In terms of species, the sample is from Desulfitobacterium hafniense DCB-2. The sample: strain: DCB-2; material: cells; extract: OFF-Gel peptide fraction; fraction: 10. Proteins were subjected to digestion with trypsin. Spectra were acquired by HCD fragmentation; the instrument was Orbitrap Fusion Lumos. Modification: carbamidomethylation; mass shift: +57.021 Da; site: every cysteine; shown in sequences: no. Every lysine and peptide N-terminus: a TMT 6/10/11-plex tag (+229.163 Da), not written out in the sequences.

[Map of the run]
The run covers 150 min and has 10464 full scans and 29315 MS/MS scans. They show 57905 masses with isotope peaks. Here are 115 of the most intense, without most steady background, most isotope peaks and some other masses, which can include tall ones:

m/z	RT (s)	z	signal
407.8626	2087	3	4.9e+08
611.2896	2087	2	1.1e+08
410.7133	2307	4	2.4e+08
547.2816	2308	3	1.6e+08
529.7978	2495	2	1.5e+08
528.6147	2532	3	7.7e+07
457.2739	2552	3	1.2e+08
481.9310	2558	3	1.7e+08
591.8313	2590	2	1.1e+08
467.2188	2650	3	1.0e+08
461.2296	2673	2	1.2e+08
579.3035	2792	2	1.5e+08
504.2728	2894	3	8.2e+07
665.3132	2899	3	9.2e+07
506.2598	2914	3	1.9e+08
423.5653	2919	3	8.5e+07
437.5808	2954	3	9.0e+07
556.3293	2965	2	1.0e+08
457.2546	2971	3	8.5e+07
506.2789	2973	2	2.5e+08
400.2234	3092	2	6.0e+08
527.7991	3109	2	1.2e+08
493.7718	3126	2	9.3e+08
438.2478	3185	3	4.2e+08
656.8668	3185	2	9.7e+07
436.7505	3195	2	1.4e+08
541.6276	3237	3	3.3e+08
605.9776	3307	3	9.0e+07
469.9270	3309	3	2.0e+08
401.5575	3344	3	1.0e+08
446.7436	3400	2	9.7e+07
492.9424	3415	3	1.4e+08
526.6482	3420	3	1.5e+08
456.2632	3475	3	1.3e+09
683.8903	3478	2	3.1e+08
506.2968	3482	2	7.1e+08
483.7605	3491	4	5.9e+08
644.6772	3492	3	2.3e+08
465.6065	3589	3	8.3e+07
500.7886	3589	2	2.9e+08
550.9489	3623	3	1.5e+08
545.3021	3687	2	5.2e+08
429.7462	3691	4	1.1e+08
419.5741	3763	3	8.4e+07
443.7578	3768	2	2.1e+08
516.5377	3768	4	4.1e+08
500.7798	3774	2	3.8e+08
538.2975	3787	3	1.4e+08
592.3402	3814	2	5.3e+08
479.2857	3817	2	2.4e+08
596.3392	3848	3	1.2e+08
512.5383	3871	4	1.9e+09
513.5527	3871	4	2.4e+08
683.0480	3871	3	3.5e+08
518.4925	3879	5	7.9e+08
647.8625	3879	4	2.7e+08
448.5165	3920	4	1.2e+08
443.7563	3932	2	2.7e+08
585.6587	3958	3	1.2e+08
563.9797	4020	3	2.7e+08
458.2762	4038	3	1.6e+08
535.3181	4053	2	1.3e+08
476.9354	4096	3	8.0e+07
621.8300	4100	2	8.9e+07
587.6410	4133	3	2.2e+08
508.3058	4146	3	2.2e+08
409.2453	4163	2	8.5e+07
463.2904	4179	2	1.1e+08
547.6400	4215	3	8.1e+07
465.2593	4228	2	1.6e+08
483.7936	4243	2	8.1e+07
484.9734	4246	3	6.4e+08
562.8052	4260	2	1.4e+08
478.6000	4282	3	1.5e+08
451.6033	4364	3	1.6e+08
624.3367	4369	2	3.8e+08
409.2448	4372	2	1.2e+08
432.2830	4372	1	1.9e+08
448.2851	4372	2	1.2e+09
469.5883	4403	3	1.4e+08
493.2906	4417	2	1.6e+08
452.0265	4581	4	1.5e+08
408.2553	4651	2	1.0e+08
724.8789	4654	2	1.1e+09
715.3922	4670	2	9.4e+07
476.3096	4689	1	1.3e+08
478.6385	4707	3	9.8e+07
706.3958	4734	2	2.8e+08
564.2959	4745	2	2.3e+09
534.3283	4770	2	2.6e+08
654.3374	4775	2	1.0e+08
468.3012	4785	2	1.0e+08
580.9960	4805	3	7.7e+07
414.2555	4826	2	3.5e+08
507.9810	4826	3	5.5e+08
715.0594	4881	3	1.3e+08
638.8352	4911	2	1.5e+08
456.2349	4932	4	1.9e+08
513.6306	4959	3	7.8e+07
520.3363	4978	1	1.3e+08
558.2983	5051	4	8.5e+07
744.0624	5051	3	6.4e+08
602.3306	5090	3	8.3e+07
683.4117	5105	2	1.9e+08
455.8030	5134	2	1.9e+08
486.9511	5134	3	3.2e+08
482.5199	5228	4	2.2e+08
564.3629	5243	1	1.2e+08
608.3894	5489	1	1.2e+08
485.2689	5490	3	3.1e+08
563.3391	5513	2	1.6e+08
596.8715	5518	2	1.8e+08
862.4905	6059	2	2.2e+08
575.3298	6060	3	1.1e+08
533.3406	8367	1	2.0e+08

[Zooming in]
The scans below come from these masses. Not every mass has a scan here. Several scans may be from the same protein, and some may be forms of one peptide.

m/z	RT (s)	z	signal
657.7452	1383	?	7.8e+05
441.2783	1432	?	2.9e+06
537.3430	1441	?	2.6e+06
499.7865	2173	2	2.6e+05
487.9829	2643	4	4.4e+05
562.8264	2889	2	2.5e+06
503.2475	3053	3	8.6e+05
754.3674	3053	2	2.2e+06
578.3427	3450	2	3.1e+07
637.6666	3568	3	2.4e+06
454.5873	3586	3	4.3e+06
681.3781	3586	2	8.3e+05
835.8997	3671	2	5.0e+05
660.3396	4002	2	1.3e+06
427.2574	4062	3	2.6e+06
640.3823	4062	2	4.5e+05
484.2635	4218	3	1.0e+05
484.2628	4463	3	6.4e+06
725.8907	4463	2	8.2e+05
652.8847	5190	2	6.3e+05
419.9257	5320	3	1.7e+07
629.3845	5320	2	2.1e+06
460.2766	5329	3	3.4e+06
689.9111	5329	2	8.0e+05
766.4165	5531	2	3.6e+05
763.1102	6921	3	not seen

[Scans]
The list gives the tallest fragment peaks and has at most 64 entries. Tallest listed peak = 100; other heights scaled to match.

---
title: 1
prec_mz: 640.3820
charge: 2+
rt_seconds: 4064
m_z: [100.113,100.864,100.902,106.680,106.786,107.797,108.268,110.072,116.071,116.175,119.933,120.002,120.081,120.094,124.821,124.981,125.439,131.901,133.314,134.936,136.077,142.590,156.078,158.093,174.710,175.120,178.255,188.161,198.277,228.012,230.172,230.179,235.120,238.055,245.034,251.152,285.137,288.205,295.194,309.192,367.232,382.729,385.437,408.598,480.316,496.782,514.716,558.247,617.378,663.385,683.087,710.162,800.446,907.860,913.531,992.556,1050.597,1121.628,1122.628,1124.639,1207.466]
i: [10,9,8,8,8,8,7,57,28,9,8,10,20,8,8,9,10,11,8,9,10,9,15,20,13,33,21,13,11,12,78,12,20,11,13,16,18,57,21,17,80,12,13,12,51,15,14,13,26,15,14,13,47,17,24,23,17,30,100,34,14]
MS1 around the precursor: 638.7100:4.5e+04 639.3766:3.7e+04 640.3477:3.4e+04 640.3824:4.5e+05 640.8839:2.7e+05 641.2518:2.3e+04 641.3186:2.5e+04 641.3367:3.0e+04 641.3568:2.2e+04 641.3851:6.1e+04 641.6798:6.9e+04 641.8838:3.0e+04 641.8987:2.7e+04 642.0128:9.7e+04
Peptide call: HIHFVEIR
ID confidence: 99%
Assignments:
H immonium	110.072
F immonium	120.081
y1-NH3	158.093
y1	175.120
tag ion	230.172
y2	288.205
b1	367.232
b4++	382.729
b2	480.316
b6++	496.782
b3	617.378
y5	663.385
y6	800.446
y7	913.531
b6	992.556

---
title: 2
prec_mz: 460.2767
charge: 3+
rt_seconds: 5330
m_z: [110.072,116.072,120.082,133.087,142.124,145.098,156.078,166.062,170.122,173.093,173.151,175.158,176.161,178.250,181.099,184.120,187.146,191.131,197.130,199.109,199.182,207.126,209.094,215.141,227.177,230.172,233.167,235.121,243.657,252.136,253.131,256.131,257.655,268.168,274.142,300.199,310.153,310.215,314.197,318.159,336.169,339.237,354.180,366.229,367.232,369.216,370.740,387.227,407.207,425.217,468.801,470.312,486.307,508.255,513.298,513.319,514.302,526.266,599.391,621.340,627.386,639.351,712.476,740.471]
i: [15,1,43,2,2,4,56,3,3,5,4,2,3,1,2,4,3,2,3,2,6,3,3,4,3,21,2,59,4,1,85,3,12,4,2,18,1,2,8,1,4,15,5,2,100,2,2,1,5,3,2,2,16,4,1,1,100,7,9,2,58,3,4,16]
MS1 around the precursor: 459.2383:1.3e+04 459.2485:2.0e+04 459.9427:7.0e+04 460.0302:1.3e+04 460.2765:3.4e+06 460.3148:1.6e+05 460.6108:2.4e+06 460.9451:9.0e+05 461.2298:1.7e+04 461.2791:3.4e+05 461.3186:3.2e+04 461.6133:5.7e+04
Peptide call: HFLLLTATPH
ID confidence: 99%
Assignments:
H immonium	110.072
F immonium	120.082
internal TA-CO	145.098
y1	156.078
internal TA	173.093
internal TP-H2O	181.099
b1++	184.120
internal LT-CO	187.146
internal LT-H2O	197.130
internal TP	199.109
internal LL-CO	199.182
internal LT	215.141
internal LL	227.177
tag ion	230.172
y2-H2O	235.121
y2	253.131
internal TAT-H2O	256.131
b2++	257.655
internal TAT	274.142
b3++	314.197
y3-H2O	336.169
a1	339.237
y3	354.180
b1	367.232
b4++	370.740
internal LTAT	387.227
y4-H2O	407.207
y4	425.217
b6-H2O++	468.801
a2	486.307
y5-H2O	508.255
b2	514.302
y5	526.266
a3	599.391
y6-H2O	621.340
b3	627.386
y6	639.351
a4	712.476
b4	740.471

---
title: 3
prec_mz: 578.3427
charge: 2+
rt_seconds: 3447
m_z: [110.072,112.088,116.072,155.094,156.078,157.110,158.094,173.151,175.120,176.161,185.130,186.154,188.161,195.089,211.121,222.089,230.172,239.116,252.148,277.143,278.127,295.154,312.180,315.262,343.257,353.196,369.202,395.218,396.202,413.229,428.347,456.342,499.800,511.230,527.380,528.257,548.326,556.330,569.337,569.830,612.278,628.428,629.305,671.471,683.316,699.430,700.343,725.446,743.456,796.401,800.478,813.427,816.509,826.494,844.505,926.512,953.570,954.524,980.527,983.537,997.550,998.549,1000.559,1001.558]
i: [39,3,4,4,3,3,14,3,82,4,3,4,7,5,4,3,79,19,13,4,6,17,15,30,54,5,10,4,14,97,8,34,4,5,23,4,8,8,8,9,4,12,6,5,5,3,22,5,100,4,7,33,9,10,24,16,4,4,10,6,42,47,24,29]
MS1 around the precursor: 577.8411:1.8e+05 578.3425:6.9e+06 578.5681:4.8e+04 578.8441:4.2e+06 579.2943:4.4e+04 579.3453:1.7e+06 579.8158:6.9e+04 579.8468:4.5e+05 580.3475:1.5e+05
Peptide call: LIATDTHR
ID confidence: 99%
Assignments:
H immonium	110.072
R-NH3 immonium	112.088
y1-H2O	157.110
y1-NH3	158.094
y1	175.120
internal IA	185.130
internal TH-CO	211.121
tag ion	230.172
internal TH	239.116
y2-NH3	295.154
y2	312.180
a1	315.262
b1	343.257
y3-H2O	395.218
y3-NH3	396.202
y3	413.229
a2	428.347
b2	456.342
y4-NH3	511.230
b3	527.380
y4	528.257
precursor-H2O++	569.337
precursor-NH3++	569.830
y5-NH3	612.278
b4	628.428
y5	629.305
y6-NH3	683.316
y6	700.343
b5-H2O	725.446
b5	743.456
y7-NH3	796.401
y7	813.427
a6	816.509
b6-H2O	826.494
b6	844.505

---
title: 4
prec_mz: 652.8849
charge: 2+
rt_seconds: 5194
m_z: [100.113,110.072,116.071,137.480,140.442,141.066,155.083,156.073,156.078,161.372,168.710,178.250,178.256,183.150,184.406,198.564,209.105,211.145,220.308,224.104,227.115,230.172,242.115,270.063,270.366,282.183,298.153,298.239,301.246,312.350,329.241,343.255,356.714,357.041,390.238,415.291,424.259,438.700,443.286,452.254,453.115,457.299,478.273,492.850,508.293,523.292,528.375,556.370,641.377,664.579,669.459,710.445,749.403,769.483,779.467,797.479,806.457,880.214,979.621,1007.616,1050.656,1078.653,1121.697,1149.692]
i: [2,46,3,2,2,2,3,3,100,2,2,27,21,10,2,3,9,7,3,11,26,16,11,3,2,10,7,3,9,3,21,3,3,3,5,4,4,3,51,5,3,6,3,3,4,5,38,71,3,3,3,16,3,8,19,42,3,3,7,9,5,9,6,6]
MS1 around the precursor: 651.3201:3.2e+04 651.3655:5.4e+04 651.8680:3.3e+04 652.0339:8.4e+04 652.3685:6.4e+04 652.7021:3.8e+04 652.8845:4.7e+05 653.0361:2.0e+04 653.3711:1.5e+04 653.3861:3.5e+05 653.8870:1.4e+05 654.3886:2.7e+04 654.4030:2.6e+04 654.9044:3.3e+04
Peptide call: VNIPGSPLAAH
ID confidence: 99%
Assignments:
H immonium	110.072
internal PG	155.083
y1	156.078
internal IP-CO	183.150
y2-H2O	209.105
internal IP	211.145
internal PGS-H2O	224.104
y2	227.115
tag ion	230.172
internal PGS	242.115
internal PLA	282.183
y3	298.153
a1	301.246
b1	329.241
a2	415.291
b2	443.286
internal PGSPL	452.254
y5	508.293
internal PGSPLA	523.292
a3	528.375
b3	556.370
b5	710.445
y8	749.403
a6	769.483
b6-H2O	779.467
b6	797.479
a8	979.621
b8	1007.616
a9	1050.656
b9	1078.653
a10	1121.697
b10	1149.692

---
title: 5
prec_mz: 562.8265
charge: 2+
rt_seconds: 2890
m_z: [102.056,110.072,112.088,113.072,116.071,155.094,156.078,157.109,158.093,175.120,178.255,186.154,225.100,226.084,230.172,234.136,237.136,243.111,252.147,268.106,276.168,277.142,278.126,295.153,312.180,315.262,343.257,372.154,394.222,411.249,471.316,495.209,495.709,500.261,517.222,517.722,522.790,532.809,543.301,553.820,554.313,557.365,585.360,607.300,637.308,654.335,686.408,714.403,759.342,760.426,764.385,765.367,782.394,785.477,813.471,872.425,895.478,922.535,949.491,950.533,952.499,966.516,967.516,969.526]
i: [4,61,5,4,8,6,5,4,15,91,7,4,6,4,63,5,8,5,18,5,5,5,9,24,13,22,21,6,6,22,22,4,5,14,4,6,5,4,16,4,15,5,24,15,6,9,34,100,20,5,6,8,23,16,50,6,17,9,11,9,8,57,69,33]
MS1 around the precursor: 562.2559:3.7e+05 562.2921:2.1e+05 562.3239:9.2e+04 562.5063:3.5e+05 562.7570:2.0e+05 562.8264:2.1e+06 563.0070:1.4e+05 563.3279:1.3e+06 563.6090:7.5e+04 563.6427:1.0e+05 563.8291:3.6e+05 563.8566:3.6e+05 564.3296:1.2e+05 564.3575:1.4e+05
Peptide call: IQNEVHR
ID confidence: 99%
Assignments:
E immonium	102.056
H immonium	110.072
R-NH3 immonium	112.088
y1-H2O	157.109
y1-NH3	158.093
y1	175.120
tag ion	230.172
internal VH	237.136
internal QN	243.111
y2-NH3	295.153
y2	312.180
a1	315.262
b1	343.257
internal QNE	372.154
y3-NH3	394.222
y3	411.249
b2	471.316
precursor-H2O++	553.820
precursor-NH3++	554.313
a3	557.365
b3	585.360
y5-NH3	637.308
y5	654.335
a4	686.408
b4	714.403
y6-H2O	764.385
y6-NH3	765.367
y6	782.394
a5	785.477
b5	813.471
a6	922.535
b6	950.533

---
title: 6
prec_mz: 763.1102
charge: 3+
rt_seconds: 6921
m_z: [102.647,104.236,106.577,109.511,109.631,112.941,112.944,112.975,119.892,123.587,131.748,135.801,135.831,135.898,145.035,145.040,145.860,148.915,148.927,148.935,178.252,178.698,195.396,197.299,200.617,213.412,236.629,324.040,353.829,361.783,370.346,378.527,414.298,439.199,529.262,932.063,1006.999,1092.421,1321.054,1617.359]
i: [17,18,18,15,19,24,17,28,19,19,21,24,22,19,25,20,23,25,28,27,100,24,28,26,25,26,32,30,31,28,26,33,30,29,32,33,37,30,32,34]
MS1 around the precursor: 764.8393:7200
Peptide call: no confident match

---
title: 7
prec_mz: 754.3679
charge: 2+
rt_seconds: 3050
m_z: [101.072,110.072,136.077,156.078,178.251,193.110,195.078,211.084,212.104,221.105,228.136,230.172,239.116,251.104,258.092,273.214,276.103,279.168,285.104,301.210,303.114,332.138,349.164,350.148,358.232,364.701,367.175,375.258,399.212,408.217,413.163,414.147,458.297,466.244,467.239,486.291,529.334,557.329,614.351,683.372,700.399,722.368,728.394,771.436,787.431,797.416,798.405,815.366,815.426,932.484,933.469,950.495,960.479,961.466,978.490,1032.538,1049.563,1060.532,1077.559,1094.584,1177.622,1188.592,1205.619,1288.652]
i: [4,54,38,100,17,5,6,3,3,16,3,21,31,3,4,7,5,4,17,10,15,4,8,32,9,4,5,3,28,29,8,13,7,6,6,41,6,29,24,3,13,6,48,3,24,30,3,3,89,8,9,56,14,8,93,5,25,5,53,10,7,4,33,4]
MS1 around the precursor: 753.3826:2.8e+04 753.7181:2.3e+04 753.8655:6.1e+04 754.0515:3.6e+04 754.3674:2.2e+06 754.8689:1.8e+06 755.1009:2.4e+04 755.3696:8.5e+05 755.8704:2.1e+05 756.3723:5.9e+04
Peptide call: AGQAGNSYVQM[+15.9949]H
ID confidence: 99%
Assignments:
Q immonium	101.072
H immonium	110.072
Y immonium	136.077
y1	156.078
internal VQ	228.136
tag ion	230.172
y2-CH4SO	239.116
internal SY	251.104
a1	273.214
internal QM[+15.9949]	276.103
y2-H2O	285.104
b1	301.210
y2	303.114
b2	358.232
y3-CH4SO	367.175
y3-H2O	413.163
y3-NH3	414.147
a3	458.297
y4-CH4SO	466.244
b3	486.291
a4	529.334
b4	557.329
b5	614.351
a6	700.399
precursor-CH4SO++	722.368
b6	728.394
a7	787.431
b7-H2O	797.416
b7-NH3	798.405
b7	815.426
a8	950.495
b8-H2O	960.479
b8-NH3	961.466
b8	978.490
a9	1049.563
b9-NH3	1060.532
b9	1077.559
a10	1177.622
b10-NH3	1188.592
b10	1205.619
b11-CH4SO	1288.652

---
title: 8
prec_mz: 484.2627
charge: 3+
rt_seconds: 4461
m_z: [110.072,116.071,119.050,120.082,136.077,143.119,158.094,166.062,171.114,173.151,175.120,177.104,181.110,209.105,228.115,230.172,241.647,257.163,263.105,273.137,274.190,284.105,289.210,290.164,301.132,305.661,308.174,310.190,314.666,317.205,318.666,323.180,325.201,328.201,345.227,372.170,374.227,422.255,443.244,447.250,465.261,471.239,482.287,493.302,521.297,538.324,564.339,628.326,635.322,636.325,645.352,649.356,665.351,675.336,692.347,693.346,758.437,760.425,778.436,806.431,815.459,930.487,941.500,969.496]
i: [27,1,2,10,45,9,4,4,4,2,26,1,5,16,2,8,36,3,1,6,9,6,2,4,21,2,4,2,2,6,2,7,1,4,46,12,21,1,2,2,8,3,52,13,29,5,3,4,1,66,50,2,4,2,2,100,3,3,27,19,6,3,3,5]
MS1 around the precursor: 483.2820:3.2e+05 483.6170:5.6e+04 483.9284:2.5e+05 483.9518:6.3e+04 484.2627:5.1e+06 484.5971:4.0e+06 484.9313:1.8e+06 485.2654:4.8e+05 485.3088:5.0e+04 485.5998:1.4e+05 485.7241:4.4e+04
Peptide call: SGFDGIYHAVR
ID confidence: 99%
Assignments:
H immonium	110.072
F immonium	120.082
Y immonium	136.077
internal GI-CO	143.119
y1-NH3	158.094
internal GI	171.114
y1	175.120
internal HA-CO	181.110
internal HA	209.105
tag ion	230.172
y4++	241.647
y2-NH3	257.163
internal FD	263.105
internal YH-CO	273.137
y2	274.190
a1	289.210
internal YH	301.132
internal HAV	308.174
y5-NH3++	314.666
b1	317.205
y5++	323.180
y3-NH3	328.201
y3	345.227
internal YHA	372.170
b2	374.227
y4-NH3	465.261
internal GIYH	471.239
y4	482.287
a3	493.302
b3	521.297
y5-NH3	628.326
b4	636.325
y5	645.352
a5	665.351
b5-H2O	675.336
b5	693.346
y6	758.437
a6	778.436
b6	806.431
y7	815.459
y8	930.487
a7	941.500
b7	969.496

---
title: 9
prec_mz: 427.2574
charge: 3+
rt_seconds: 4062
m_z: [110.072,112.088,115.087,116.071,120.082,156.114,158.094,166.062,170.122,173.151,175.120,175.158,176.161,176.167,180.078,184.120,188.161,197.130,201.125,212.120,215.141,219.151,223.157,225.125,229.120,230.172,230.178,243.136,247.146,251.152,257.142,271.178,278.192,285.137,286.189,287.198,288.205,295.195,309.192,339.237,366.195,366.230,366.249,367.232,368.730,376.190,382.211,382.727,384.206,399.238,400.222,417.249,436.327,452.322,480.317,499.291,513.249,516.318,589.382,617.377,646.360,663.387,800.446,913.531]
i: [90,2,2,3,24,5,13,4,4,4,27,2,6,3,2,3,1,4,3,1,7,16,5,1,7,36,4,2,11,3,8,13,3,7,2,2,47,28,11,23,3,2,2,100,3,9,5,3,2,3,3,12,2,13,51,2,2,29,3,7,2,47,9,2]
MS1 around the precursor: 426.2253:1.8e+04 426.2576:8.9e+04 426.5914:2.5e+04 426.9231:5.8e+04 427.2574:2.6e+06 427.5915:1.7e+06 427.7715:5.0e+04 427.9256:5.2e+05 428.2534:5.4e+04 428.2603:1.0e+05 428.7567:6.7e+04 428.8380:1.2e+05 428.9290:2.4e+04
The same neutral mass as scan 1, in a different charge state and at about the same time. The peaks in common include scan 1's b2, b3, b4++, y1, y2, y5, y6 and y7.
Peptide call: HIHFVEIR
ID confidence: 99%
Assignments:
H immonium	110.072
R-NH3 immonium	112.088
F immonium	120.082
y1-NH3	158.094
y1	175.120
b1++	184.120
internal VE-CO	201.125
internal EI-CO	215.141
internal FV-CO	219.151
internal IH-CO	223.157
internal EI-H2O	225.125
internal VE	229.120
tag ion	230.172
internal EI	243.136
internal FV	247.146
internal IH	251.152
internal HF-CO	257.142
y2-NH3	271.178
internal HF	285.137
y2	288.205
b3++	309.192
a1	339.237
b1	367.232
internal FVE	376.190
b4++	382.727
internal HFV	384.206
y3-H2O	399.238
y3-NH3	400.222
y3	417.249
a2	452.322
b2	480.317
y4-NH3	499.291
internal HFVE	513.249
y4	516.318
a3	589.382
b3	617.377
y5-NH3	646.360
y5	663.387
y6	800.446
y7	913.531

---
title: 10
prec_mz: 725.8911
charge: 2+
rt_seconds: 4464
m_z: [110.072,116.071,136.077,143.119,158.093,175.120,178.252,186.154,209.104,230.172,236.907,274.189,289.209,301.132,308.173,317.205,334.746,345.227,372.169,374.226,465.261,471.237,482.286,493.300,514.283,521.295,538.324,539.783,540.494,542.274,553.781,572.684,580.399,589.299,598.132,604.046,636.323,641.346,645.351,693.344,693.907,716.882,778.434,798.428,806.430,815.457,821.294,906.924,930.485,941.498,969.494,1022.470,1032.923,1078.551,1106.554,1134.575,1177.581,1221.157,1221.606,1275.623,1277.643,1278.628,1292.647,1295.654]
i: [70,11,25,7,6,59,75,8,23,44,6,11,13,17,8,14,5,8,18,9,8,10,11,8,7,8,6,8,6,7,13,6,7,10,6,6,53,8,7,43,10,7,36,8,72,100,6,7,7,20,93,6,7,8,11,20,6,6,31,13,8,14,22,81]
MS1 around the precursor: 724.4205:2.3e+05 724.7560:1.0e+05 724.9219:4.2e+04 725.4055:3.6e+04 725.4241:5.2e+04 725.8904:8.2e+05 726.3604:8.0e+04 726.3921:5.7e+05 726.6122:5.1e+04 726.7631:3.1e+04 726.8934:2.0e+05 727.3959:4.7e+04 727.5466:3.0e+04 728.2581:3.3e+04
The same neutral mass as scan 8, at another charge and at about the same time. Recurring here: that scan's b7, y1, y2, y3, y4, y5, y7 and y8.
Peptide call: SGFDGIYHAVR
ID confidence: 99%
Assignments:
H immonium	110.072
Y immonium	136.077
y1-NH3	158.093
y1	175.120
internal HA	209.104
tag ion	230.172
y2	274.189
a1	289.209
internal YH	301.132
internal HAV	308.173
b1	317.205
y3	345.227
internal YHA	372.169
b2	374.226
y4-NH3	465.261
internal GIYH	471.237
y4	482.286
a3	493.300
b3	521.295
b8++	553.781
b9++	589.299
b4	636.323
y5	645.351
b5	693.344
precursor-H2O++	716.882
a6	778.434
y7-NH3	798.428
b6	806.430
y7	815.457
y8	930.485
a7	941.498
b7	969.494
b8	1106.554
y10	1134.575
b9	1177.581

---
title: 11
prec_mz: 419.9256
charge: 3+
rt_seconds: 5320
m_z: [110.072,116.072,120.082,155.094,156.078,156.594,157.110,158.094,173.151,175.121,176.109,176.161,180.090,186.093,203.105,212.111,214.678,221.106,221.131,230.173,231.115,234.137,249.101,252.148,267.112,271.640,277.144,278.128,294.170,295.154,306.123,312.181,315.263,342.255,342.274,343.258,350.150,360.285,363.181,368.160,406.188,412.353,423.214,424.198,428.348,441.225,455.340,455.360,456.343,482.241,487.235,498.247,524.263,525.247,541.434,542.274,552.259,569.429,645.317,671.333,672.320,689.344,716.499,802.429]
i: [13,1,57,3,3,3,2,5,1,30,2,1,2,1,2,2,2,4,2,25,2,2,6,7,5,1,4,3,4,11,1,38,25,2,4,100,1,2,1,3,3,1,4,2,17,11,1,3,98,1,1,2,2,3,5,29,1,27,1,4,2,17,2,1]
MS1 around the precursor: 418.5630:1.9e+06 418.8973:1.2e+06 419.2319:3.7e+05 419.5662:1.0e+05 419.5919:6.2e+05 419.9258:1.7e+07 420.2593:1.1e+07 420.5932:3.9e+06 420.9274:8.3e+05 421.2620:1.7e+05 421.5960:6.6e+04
Peptide call: LIIFTEHR
ID confidence: 99%
Assignments:
H immonium	110.072
F immonium	120.082
y2++	156.594
y1-H2O	157.110
y1-NH3	158.094
y1	175.121
y3-H2O++	212.111
tag ion	230.173
internal EH-H2O	249.101
internal EH	267.112
y4++	271.640
y2-H2O	294.170
y2-NH3	295.154
y2	312.181
a1	315.263
b1	343.258
internal TEH-H2O	350.150
internal TEH	368.160
y3-H2O	423.214
y3-NH3	424.198
a2	428.348
y3	441.225
b2	456.343
y4-H2O	524.263
y4-NH3	525.247
a3	541.434
y4	542.274
b3	569.429
y5-H2O	671.333
y5-NH3	672.320
y5	689.344
b4	716.499
y6	802.429

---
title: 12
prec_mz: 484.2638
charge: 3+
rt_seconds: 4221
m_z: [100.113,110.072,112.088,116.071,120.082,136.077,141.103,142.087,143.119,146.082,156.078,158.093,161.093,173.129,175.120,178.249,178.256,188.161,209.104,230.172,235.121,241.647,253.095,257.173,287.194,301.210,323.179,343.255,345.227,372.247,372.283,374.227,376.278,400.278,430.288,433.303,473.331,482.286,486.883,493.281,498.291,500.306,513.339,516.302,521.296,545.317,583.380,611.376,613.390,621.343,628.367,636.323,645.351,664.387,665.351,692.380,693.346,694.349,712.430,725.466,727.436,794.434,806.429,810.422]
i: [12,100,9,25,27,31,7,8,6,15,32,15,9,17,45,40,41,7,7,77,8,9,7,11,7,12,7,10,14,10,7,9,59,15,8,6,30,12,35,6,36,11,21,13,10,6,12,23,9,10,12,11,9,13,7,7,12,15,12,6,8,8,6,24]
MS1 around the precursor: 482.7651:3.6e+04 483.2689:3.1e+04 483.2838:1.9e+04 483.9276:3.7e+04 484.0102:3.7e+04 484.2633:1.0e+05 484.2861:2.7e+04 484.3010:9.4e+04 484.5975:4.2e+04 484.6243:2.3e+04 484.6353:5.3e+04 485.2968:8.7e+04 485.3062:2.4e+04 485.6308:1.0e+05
The same neutral mass as scan 10, at another charge, but 4 min earlier. Recurring here: scan 10's b3, b4, b5, b6, y1, y3, y4 and y5.
Peptide call: SGFDGIYHAVR
ID confidence: 99%
Assignments:
H immonium	110.072
R-NH3 immonium	112.088
F immonium	120.082
Y immonium	136.077
y1-NH3	158.093
y1	175.120
tag ion	230.172
y4++	241.647
y5++	323.179
y3	345.227
b2	374.227
y4	482.286
b3	521.296
b4	636.323
y5	645.351
a5	665.351
b5	693.346
b6	806.429
Likely also present: AAQIIVDHK, charge 3, m/z 484.97; its peaks: b2 372.247, y1 376.278, b3 500.306, y2 513.339, b4 613.390, y3 628.367, y4 727.436

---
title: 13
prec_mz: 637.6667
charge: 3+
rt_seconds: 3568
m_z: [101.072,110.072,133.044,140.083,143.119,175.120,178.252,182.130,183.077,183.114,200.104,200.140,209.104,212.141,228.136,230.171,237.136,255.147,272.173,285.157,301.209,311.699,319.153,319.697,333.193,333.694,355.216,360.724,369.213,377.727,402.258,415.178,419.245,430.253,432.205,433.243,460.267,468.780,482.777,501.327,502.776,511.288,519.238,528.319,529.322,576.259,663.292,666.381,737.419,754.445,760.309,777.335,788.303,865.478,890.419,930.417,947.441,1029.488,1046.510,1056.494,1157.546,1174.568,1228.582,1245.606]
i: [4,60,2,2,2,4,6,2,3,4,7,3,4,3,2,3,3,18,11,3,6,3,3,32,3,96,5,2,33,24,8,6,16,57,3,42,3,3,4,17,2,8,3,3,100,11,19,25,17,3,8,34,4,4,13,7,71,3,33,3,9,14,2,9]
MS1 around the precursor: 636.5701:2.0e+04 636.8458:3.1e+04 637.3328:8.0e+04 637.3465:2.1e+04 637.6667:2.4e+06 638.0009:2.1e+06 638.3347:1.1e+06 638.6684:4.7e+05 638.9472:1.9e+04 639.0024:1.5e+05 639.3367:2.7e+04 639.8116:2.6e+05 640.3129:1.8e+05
Peptide call: AEVHAQVGLNSGSCPR
ID confidence: 99%
Assignments:
Q immonium	101.072
H immonium	110.072
C(cam) immonium	133.044
y1	175.120
internal AQ	200.104
internal QV-CO	200.140
internal HA	209.104
internal QV	228.136
tag ion	230.171
internal VH	237.136
y2-NH3	255.147
y2	272.173
internal QVG	285.157
b1	301.209
b4++	333.694
b5++	369.213
a2	402.258
y3-NH3	415.178
b2	430.253
y3	432.205
b6++	433.243
b7++	482.777
a3	501.327
b8-NH3++	502.776
b8++	511.288
y4	519.238
b3	529.322
y5	576.259
y6	663.292
b4	666.381
b5	737.419
y7-NH3	760.309
y7	777.335
b6	865.478
y8	890.419
y9-NH3	930.417
y9	947.441
y10-NH3	1029.488
y10	1046.510
y11-NH3	1157.546
y11	1174.568
y12-NH3	1228.582
y12	1245.606

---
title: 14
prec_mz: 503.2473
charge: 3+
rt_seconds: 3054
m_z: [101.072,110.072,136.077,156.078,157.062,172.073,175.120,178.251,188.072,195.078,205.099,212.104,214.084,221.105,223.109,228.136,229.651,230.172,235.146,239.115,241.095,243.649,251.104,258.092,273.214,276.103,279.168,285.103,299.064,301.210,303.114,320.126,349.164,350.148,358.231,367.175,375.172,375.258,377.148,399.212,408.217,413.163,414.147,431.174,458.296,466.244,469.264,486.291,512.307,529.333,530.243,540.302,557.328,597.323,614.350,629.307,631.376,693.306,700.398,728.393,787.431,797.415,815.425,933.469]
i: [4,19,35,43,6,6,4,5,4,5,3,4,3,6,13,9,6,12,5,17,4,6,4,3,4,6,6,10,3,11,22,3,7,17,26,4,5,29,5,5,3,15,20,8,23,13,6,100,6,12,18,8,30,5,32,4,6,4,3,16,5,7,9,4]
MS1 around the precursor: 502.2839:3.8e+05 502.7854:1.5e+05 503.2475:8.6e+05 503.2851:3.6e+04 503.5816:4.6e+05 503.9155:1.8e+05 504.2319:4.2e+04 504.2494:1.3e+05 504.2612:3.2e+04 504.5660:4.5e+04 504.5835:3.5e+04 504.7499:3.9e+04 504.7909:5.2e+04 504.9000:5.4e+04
The same neutral mass as scan 7, at another charge and at about the same time. Shared peaks include that scan's b2, b3, b4, b5, b6, b7, y1 and y2.
Peptide call: AGQAGNSYVQM[+15.9949]H
ID confidence: 95%
Assignments:
Q immonium	101.072
H immonium	110.072
Y immonium	136.077
y1	156.078
internal GN	172.073
internal SY-CO	223.109
internal VQ	228.136
tag ion	230.172
y2-CH4SO	239.115
internal SY	251.104
a1	273.214
internal QM[+15.9949]	276.103
y2-H2O	285.103
b1	301.210
y2	303.114
b2	358.231
y3-CH4SO	367.175
internal VQM[+15.9949]	375.172
y3-H2O	413.163
y3-NH3	414.147
y3	431.174
a3	458.296
y4-CH4SO	466.244
b3-NH3	469.264
b3	486.291
a4	529.333
y4	530.243
b4-NH3	540.302
b4	557.328
b5-NH3	597.323
b5	614.350
y5-CH4SO	629.307
y5	693.306
a6	700.398
b6	728.393
a7	787.431
b7-H2O	797.415
b7	815.425

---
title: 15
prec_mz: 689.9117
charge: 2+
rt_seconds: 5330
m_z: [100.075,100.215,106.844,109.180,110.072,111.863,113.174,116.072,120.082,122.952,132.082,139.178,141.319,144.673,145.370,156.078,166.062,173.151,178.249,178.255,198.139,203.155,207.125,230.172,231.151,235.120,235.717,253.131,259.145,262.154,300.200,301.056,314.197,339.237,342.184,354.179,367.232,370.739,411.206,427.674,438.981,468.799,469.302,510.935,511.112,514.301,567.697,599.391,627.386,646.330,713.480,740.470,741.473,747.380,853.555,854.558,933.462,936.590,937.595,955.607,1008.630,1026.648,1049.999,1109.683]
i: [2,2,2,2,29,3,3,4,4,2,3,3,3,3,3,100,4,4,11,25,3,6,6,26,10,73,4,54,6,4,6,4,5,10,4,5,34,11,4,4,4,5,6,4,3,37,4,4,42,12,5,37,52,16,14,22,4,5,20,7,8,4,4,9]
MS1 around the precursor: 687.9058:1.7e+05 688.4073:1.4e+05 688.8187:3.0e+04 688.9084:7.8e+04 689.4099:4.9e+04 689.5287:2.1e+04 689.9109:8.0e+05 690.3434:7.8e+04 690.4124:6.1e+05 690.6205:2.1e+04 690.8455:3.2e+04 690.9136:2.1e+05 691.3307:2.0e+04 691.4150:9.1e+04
Same neutral mass as scan 2, at another charge and at about the same time. Shared peaks include scan 2's b1, b2, b3, b4, y1, y2 and y3.
Peptide call: HFLLLTATPH
ID confidence: 99%
Assignments:
H immonium	110.072
F immonium	120.082
y1	156.078
tag ion	230.172
y2-H2O	235.120
y2	253.131
a1	339.237
y3	354.179
b1	367.232
b6-H2O++	468.799
b2	514.301
a3	599.391
b3	627.386
b4	740.470
b5	853.555
b6-H2O	936.590

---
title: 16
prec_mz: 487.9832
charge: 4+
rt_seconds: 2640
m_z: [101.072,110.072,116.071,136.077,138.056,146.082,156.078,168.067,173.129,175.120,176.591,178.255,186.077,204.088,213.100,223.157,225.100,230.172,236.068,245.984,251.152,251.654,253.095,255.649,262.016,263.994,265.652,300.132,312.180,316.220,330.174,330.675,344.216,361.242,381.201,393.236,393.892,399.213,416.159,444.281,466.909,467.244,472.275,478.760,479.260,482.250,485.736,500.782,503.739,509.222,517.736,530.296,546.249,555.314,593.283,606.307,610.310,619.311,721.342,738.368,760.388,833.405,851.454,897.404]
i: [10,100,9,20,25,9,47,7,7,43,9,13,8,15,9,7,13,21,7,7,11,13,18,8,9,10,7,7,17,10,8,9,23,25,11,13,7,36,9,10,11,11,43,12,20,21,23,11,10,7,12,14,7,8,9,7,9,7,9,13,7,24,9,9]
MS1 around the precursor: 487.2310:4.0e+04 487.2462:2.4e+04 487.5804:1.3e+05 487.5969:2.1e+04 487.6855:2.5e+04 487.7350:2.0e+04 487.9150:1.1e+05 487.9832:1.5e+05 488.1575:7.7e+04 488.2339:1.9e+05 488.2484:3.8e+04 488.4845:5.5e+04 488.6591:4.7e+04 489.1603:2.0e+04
Peptide call: NQM[+15.9949]YDHLQQM[+15.9949]SHR
ID confidence: 99%
Assignments:
Q immonium	101.072
H immonium	110.072
Y immonium	136.077
y1	175.120
tag ion	230.172
y2	312.180
a1	316.220
b1	344.216
y3-H2O	381.201
y3	399.213
internal YDH	416.159
a2	444.281
b2	472.275
y4-CH4SO	482.250
b6-NH3++	509.222
b6++	517.736
y4	546.249
b3-CH4SO	555.314
y5-CH4SO	610.310
b3	619.311
y6-CH4SO	738.368
b5-CH4SO	833.405
y7-CH4SO	851.454
b5	897.404

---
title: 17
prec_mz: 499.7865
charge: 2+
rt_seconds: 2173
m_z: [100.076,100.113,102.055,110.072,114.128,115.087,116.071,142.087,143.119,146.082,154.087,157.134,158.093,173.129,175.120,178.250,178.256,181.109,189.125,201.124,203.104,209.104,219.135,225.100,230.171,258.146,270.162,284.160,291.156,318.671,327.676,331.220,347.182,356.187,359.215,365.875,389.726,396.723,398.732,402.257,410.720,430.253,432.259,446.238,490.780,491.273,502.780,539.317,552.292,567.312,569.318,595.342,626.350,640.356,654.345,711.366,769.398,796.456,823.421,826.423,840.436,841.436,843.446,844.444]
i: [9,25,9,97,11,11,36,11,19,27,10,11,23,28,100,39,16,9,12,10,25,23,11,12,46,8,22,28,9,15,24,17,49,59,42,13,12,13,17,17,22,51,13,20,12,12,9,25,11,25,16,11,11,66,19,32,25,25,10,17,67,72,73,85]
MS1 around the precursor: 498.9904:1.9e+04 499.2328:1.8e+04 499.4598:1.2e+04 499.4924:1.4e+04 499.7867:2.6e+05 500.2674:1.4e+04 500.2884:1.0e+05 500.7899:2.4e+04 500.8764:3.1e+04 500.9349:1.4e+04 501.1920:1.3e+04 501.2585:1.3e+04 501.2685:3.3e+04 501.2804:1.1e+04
Peptide call: EAHSGLR
ID confidence: 98%
Assignments:
E immonium	102.055
H immonium	110.072
y1-NH3	158.093
y1	175.120
internal AH-CO	181.109
internal AH	209.104
internal HS	225.100
tag ion	230.171
internal SGL	258.146
b4-H2O++	318.671
b4++	327.676
a1	331.220
b5-H2O++	347.182
b5++	356.187
b1	359.215
a2	402.257
b2	430.253
y4	432.259
precursor-H2O++	490.780
precursor-NH3++	491.273
a3	539.317
y5-NH3	552.292
b3	567.312
y5	569.318
a4	626.350
y6	640.356
b4	654.345
b5	711.366

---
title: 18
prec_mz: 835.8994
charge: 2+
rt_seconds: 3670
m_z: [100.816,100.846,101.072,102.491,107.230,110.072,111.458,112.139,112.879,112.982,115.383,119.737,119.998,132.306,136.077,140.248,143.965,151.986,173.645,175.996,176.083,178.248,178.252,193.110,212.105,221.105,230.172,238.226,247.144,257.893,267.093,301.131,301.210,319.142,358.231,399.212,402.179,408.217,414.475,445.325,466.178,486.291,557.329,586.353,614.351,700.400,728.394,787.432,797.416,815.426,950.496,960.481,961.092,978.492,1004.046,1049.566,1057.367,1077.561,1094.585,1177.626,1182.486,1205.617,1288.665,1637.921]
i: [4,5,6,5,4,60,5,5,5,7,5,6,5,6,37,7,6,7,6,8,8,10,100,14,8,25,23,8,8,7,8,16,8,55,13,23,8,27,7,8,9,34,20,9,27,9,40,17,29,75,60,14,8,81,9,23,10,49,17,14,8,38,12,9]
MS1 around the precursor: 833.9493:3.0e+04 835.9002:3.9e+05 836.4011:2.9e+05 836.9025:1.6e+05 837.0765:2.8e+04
Against scan 7, the neutral mass is about 163.06 Da heavier. Recurring here: that scan's b3, b4, b5, b6, b7, b8, b9 and b10. Moved by the same mass: that scan's y1 to 319.142 (y2 here), y2 to 466.178 (y3 here).
Peptide call: AGQAGNSYVQM[+15.9949]HY
ID confidence: 99%
Assignments:
Q immonium	101.072
H immonium	110.072
Y immonium	136.077
tag ion	230.172
y2-H2O	301.131
b1	301.210
y2	319.142
b2	358.231
y3-CH4SO	402.179
y3	466.178
b3	486.291
b4	557.329
a5	586.353
b5	614.351
a6	700.400
b6	728.394
a7	787.432
b7-H2O	797.416
b7	815.426
a8	950.496
b8-H2O	960.481
b8	978.492
a9	1049.566
b9	1077.561
a10	1177.626
b10	1205.617
b11-CH4SO	1288.665

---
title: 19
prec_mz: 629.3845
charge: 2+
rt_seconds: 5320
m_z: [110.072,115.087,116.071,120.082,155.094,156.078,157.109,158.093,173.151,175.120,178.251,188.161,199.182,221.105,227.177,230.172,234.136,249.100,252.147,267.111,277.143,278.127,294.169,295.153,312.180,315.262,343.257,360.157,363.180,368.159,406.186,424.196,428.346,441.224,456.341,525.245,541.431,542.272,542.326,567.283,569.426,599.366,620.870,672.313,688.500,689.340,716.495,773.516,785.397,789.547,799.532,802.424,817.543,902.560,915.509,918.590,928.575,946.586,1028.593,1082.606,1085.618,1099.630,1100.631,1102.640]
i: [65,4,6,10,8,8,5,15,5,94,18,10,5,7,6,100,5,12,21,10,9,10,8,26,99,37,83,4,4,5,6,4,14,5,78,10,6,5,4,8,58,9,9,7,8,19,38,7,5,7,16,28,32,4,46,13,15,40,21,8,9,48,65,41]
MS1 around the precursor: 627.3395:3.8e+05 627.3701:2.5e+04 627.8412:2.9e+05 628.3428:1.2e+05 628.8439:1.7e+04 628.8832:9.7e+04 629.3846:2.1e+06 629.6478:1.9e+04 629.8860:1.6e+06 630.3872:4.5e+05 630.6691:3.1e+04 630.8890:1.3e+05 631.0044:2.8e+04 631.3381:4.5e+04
The same neutral mass as scan 11, at another charge and at about the same time. The peaks in common include that scan's b3, b4, y1, y2, y3, y4, y5 and y6.
Peptide call: LIIFTEHR
ID confidence: 99%
Assignments:
H immonium	110.072
F immonium	120.082
y1-H2O	157.109
y1-NH3	158.093
y1	175.120
internal II-CO	199.182
internal II	227.177
tag ion	230.172
internal EH-H2O	249.100
internal EH	267.111
y2-H2O	294.169
y2-NH3	295.153
y2	312.180
a1	315.262
b1	343.257
internal TEH	368.159
y3-NH3	424.196
a2	428.346
y3	441.224
b2	456.341
y4-NH3	525.245
a3	541.431
y4	542.272
b7++	542.326
b3	569.426
precursor-NH3++	620.870
y5-NH3	672.313
a4	688.500
y5	689.340
b4	716.495
y6-NH3	785.397
a5	789.547
b5-H2O	799.532
y6	802.424
b5	817.543
y7	915.509
a6	918.590
b6-H2O	928.575
b6	946.586

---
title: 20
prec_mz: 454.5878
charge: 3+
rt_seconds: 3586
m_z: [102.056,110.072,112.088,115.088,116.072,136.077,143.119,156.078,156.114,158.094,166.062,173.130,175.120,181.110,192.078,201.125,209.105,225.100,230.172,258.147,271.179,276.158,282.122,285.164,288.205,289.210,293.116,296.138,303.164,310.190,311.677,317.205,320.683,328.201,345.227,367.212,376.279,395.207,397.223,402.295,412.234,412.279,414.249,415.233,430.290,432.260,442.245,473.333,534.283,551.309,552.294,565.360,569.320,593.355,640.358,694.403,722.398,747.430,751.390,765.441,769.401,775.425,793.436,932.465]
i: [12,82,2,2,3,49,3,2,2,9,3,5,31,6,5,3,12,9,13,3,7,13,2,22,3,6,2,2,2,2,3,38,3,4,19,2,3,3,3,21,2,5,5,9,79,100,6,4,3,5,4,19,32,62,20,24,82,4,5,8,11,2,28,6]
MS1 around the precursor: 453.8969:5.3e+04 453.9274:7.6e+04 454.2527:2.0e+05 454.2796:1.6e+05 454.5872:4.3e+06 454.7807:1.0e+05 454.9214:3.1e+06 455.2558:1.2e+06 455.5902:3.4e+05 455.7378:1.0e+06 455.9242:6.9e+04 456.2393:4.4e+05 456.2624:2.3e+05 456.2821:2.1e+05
Compared with scan 17, the neutral mass is about 363.18 Da heavier. Recurring here: scan 17's y1, y4, y5 and y6. Shifted by that mass: scan 17's b1 to 722.398 (b4 here), b2 to 793.436 (b5 here).
Peptide call: SLYEAHSGLR
ID confidence: 99%
Assignments:
E immonium	102.056
H immonium	110.072
R-NH3 immonium	112.088
Y immonium	136.077
y1-NH3	158.094
y1	175.120
internal AH-CO	181.110
internal AH	209.105
internal HS	225.100
tag ion	230.172
internal SGL	258.147
y2-NH3	271.179
y5-H2O++	276.158
internal HSG	282.122
y5++	285.164
y2	288.205
a1	289.210
internal YE	293.116
internal AHS	296.138
y6-H2O++	311.677
b1	317.205
y6++	320.683
y3-NH3	328.201
y3	345.227
internal HSGL	395.207
a2	402.295
b2-H2O	412.279
y4-H2O	414.249
y4-NH3	415.233
b2	430.290
y4	432.260
y5-H2O	551.309
y5-NH3	552.294
a3	565.360
y5	569.320
b3	593.355
y6	640.358
a4	694.403
b4	722.398
y7-H2O	751.390
a5	765.441
y7	769.401
b5-H2O	775.425
b5	793.436
y8	932.465

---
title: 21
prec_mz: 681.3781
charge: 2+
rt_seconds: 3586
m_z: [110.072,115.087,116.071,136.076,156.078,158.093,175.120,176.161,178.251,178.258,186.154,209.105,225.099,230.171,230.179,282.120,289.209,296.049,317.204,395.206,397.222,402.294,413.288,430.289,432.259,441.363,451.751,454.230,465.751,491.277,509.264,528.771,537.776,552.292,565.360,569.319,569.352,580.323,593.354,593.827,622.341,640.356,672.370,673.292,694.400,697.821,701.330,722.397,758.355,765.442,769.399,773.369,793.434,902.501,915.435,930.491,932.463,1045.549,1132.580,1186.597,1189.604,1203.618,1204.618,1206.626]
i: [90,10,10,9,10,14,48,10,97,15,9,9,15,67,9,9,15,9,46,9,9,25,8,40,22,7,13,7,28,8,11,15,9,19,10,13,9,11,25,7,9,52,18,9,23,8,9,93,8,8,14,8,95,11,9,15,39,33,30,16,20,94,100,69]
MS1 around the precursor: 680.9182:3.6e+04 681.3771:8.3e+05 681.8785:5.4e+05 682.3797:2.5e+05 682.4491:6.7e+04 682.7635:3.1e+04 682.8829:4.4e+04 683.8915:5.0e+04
Same neutral mass as scan 20, in a different charge state and at about the same time. The peaks in common include scan 20's b4, b5, y1, y4, y5, y6, y7 and y8.
Peptide call: SLYEAHSGLR
ID confidence: 99%
Assignments:
H immonium	110.072
Y immonium	136.076
y1-NH3	158.093
y1	175.120
internal AH	209.105
internal HS	225.099
tag ion	230.171
internal HSG	282.120
a1	289.209
b1	317.204
internal HSGL	395.206
a2	402.294
b2	430.289
y4	432.259
b6++	465.751
b7++	509.264
b8-H2O++	528.771
b8++	537.776
y5-NH3	552.292
a3	565.360
y5	569.319
b3	593.354
y6-H2O	622.341
y6	640.356
precursor-H2O++	672.370
a4	694.400
b4	722.397
a5	765.442
y7	769.399
b5	793.434
a6	902.501
y8-NH3	915.435
b6	930.491
y8	932.463
y9	1045.549

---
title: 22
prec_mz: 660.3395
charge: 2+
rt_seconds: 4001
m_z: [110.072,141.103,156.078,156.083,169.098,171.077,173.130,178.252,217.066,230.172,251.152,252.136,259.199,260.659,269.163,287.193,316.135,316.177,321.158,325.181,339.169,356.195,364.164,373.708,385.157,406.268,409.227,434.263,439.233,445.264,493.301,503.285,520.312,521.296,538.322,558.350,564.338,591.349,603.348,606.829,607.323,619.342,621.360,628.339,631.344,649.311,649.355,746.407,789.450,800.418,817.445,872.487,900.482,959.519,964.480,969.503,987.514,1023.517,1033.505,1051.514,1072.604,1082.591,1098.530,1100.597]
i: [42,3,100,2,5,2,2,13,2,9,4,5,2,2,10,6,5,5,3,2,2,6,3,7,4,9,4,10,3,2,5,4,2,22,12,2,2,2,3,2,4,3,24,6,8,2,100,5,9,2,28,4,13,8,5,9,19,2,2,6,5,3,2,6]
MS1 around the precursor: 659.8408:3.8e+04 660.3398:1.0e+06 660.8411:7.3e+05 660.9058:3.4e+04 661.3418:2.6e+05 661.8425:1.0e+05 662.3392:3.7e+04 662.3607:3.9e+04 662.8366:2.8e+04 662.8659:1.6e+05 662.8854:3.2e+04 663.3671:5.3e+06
Peptide call: GFSQPAM[+15.9949]SLH
ID confidence: 99%
Assignments:
H immonium	110.072
internal PA-CO	141.103
y1	156.078
internal PA	169.098
tag ion	230.172
y2-H2O	251.152
a1	259.199
y2	269.163
b1	287.193
internal PAM[+15.9949]	316.135
y3	356.195
a2	406.268
b2	434.263
y4-CH4SO	439.233
a3	493.301
b3-H2O	503.285
b3	521.296
y6-CH4SO	607.323
a4	621.360
precursor-CH4SO++	628.339
b4-H2O	631.344
b4	649.355
b5	746.407
a6	789.450
b6-NH3	800.418
b6	817.445
b7-CH4SO	900.482
b7	964.480
b8-CH4SO	987.514
a8	1023.517
b8-H2O	1033.505
b8	1051.514
b9-CH4SO	1100.597

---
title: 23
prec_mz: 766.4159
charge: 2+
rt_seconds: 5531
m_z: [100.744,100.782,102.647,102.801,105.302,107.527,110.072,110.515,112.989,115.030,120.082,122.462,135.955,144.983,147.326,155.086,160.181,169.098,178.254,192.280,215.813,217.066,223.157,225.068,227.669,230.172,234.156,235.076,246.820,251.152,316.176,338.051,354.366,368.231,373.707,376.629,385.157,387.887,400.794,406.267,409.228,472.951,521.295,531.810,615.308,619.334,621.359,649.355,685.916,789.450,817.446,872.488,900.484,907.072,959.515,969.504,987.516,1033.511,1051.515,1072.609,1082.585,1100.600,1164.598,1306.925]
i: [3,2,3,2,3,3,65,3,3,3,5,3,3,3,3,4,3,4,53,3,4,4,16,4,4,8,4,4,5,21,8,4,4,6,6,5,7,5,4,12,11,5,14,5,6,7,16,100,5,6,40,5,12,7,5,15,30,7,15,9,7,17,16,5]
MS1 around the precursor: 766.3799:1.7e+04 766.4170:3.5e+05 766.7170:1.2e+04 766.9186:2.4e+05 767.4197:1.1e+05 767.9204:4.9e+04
Peptide call: GFSQPAM[+15.9949]SLHLV
ID confidence: 40%
Assignments:
H immonium	110.072
F immonium	120.082
internal PA	169.098
internal M[+15.9949]S-H2O	217.066
internal LH-CO	223.157
tag ion	230.172
internal M[+15.9949]S	235.076
internal LH	251.152
y3	368.231
a2	406.267
b3	521.295
a4	621.359
b4	649.355
a6	789.450
b6	817.446
b7-CH4SO	900.484
b8-CH4SO	987.516
b8-H2O	1033.511
b8	1051.515
b9-CH4SO	1100.600
b9	1164.598

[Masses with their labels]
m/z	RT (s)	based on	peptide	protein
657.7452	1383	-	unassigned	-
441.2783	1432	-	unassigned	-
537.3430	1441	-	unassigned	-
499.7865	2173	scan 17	EAHSGLR	Transposase (B8FXV5)
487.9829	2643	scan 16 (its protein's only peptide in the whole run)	NQM[+15.9949]YDHLQQM[+15.9949]SHR	ABC transporter related (B8FT96) (rests on one peptide)
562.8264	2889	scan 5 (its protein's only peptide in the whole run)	IQNEVHR	uvrC (rests on one peptide)
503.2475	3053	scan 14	AGQAGNSYVQM[+15.9949]H	AAA ATPase central domain protein (B8G2H7)
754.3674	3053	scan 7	AGQAGNSYVQM[+15.9949]H	AAA ATPase central domain protein (B8G2H7)
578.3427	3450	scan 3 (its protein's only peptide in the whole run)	LIATDTHR	Beta sliding clamp (B8FXW7) (rests on one peptide)
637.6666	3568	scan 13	AEVHAQVGLNSGSCPR	Radical SAM domain protein (B8FR51)
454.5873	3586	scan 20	SLYEAHSGLR	Transposase (B8FXV5)
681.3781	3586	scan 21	SLYEAHSGLR	Transposase (B8FXV5)
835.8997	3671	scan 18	AGQAGNSYVQM[+15.9949]HY	AAA ATPase central domain protein (B8G2H7)
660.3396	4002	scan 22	GFSQPAM[+15.9949]SLH	AAA ATPase central domain protein (B8G2H7)
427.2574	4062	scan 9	HIHFVEIR	Helicase domain protein (B8FV56)
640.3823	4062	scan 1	HIHFVEIR	Helicase domain protein (B8FV56)
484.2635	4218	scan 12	SGFDGIYHAVR	Radical SAM domain protein (B8FR51)
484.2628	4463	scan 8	SGFDGIYHAVR	Radical SAM domain protein (B8FR51)
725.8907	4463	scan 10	SGFDGIYHAVR	Radical SAM domain protein (B8FR51)
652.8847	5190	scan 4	VNIPGSPLAAH	Radical SAM domain protein (B8FR51)
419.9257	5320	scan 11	LIIFTEHR	Helicase domain protein (B8FV56)
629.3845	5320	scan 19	LIIFTEHR	Helicase domain protein (B8FV56)
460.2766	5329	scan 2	HFLLLTATPH	Helicase domain protein (B8FV56)
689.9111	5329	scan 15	HFLLLTATPH	Helicase domain protein (B8FV56)
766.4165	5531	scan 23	GFSQPAM[+15.9949]SLHLV (only a guess)	AAA ATPase central domain protein (B8G2H7), if the peptide is right
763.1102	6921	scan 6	unassigned	-

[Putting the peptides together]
- Scans 1, 2, 9, 11, 15 and 19: 3 peptides of Helicase domain protein (Dhaf_0637, B8FV56). These scans cover residues 262-271, 501-508 and 857-864 of its 1168 residues.
- Scans 4, 8, 10, 12 and 13: 3 peptides of Radical SAM domain protein (Dhaf_1926, B8FR51). These scans cover residues 56-71, 159-169 and 234-244 of its 334 residues.
- Scans 7, 14, 18 and 22: 3 peptides of AAA ATPase central domain protein (Dhaf_3309, B8G2H7). These scans cover residues 70-82 and 387-396 of its 617 residues. Scan 23 may belong here too.
- Scans 17, 20 and 21: 2 peptides of Transposase (Dhaf_4711, B8FXV5). These scans cover residues 138-147 of its 293 residues.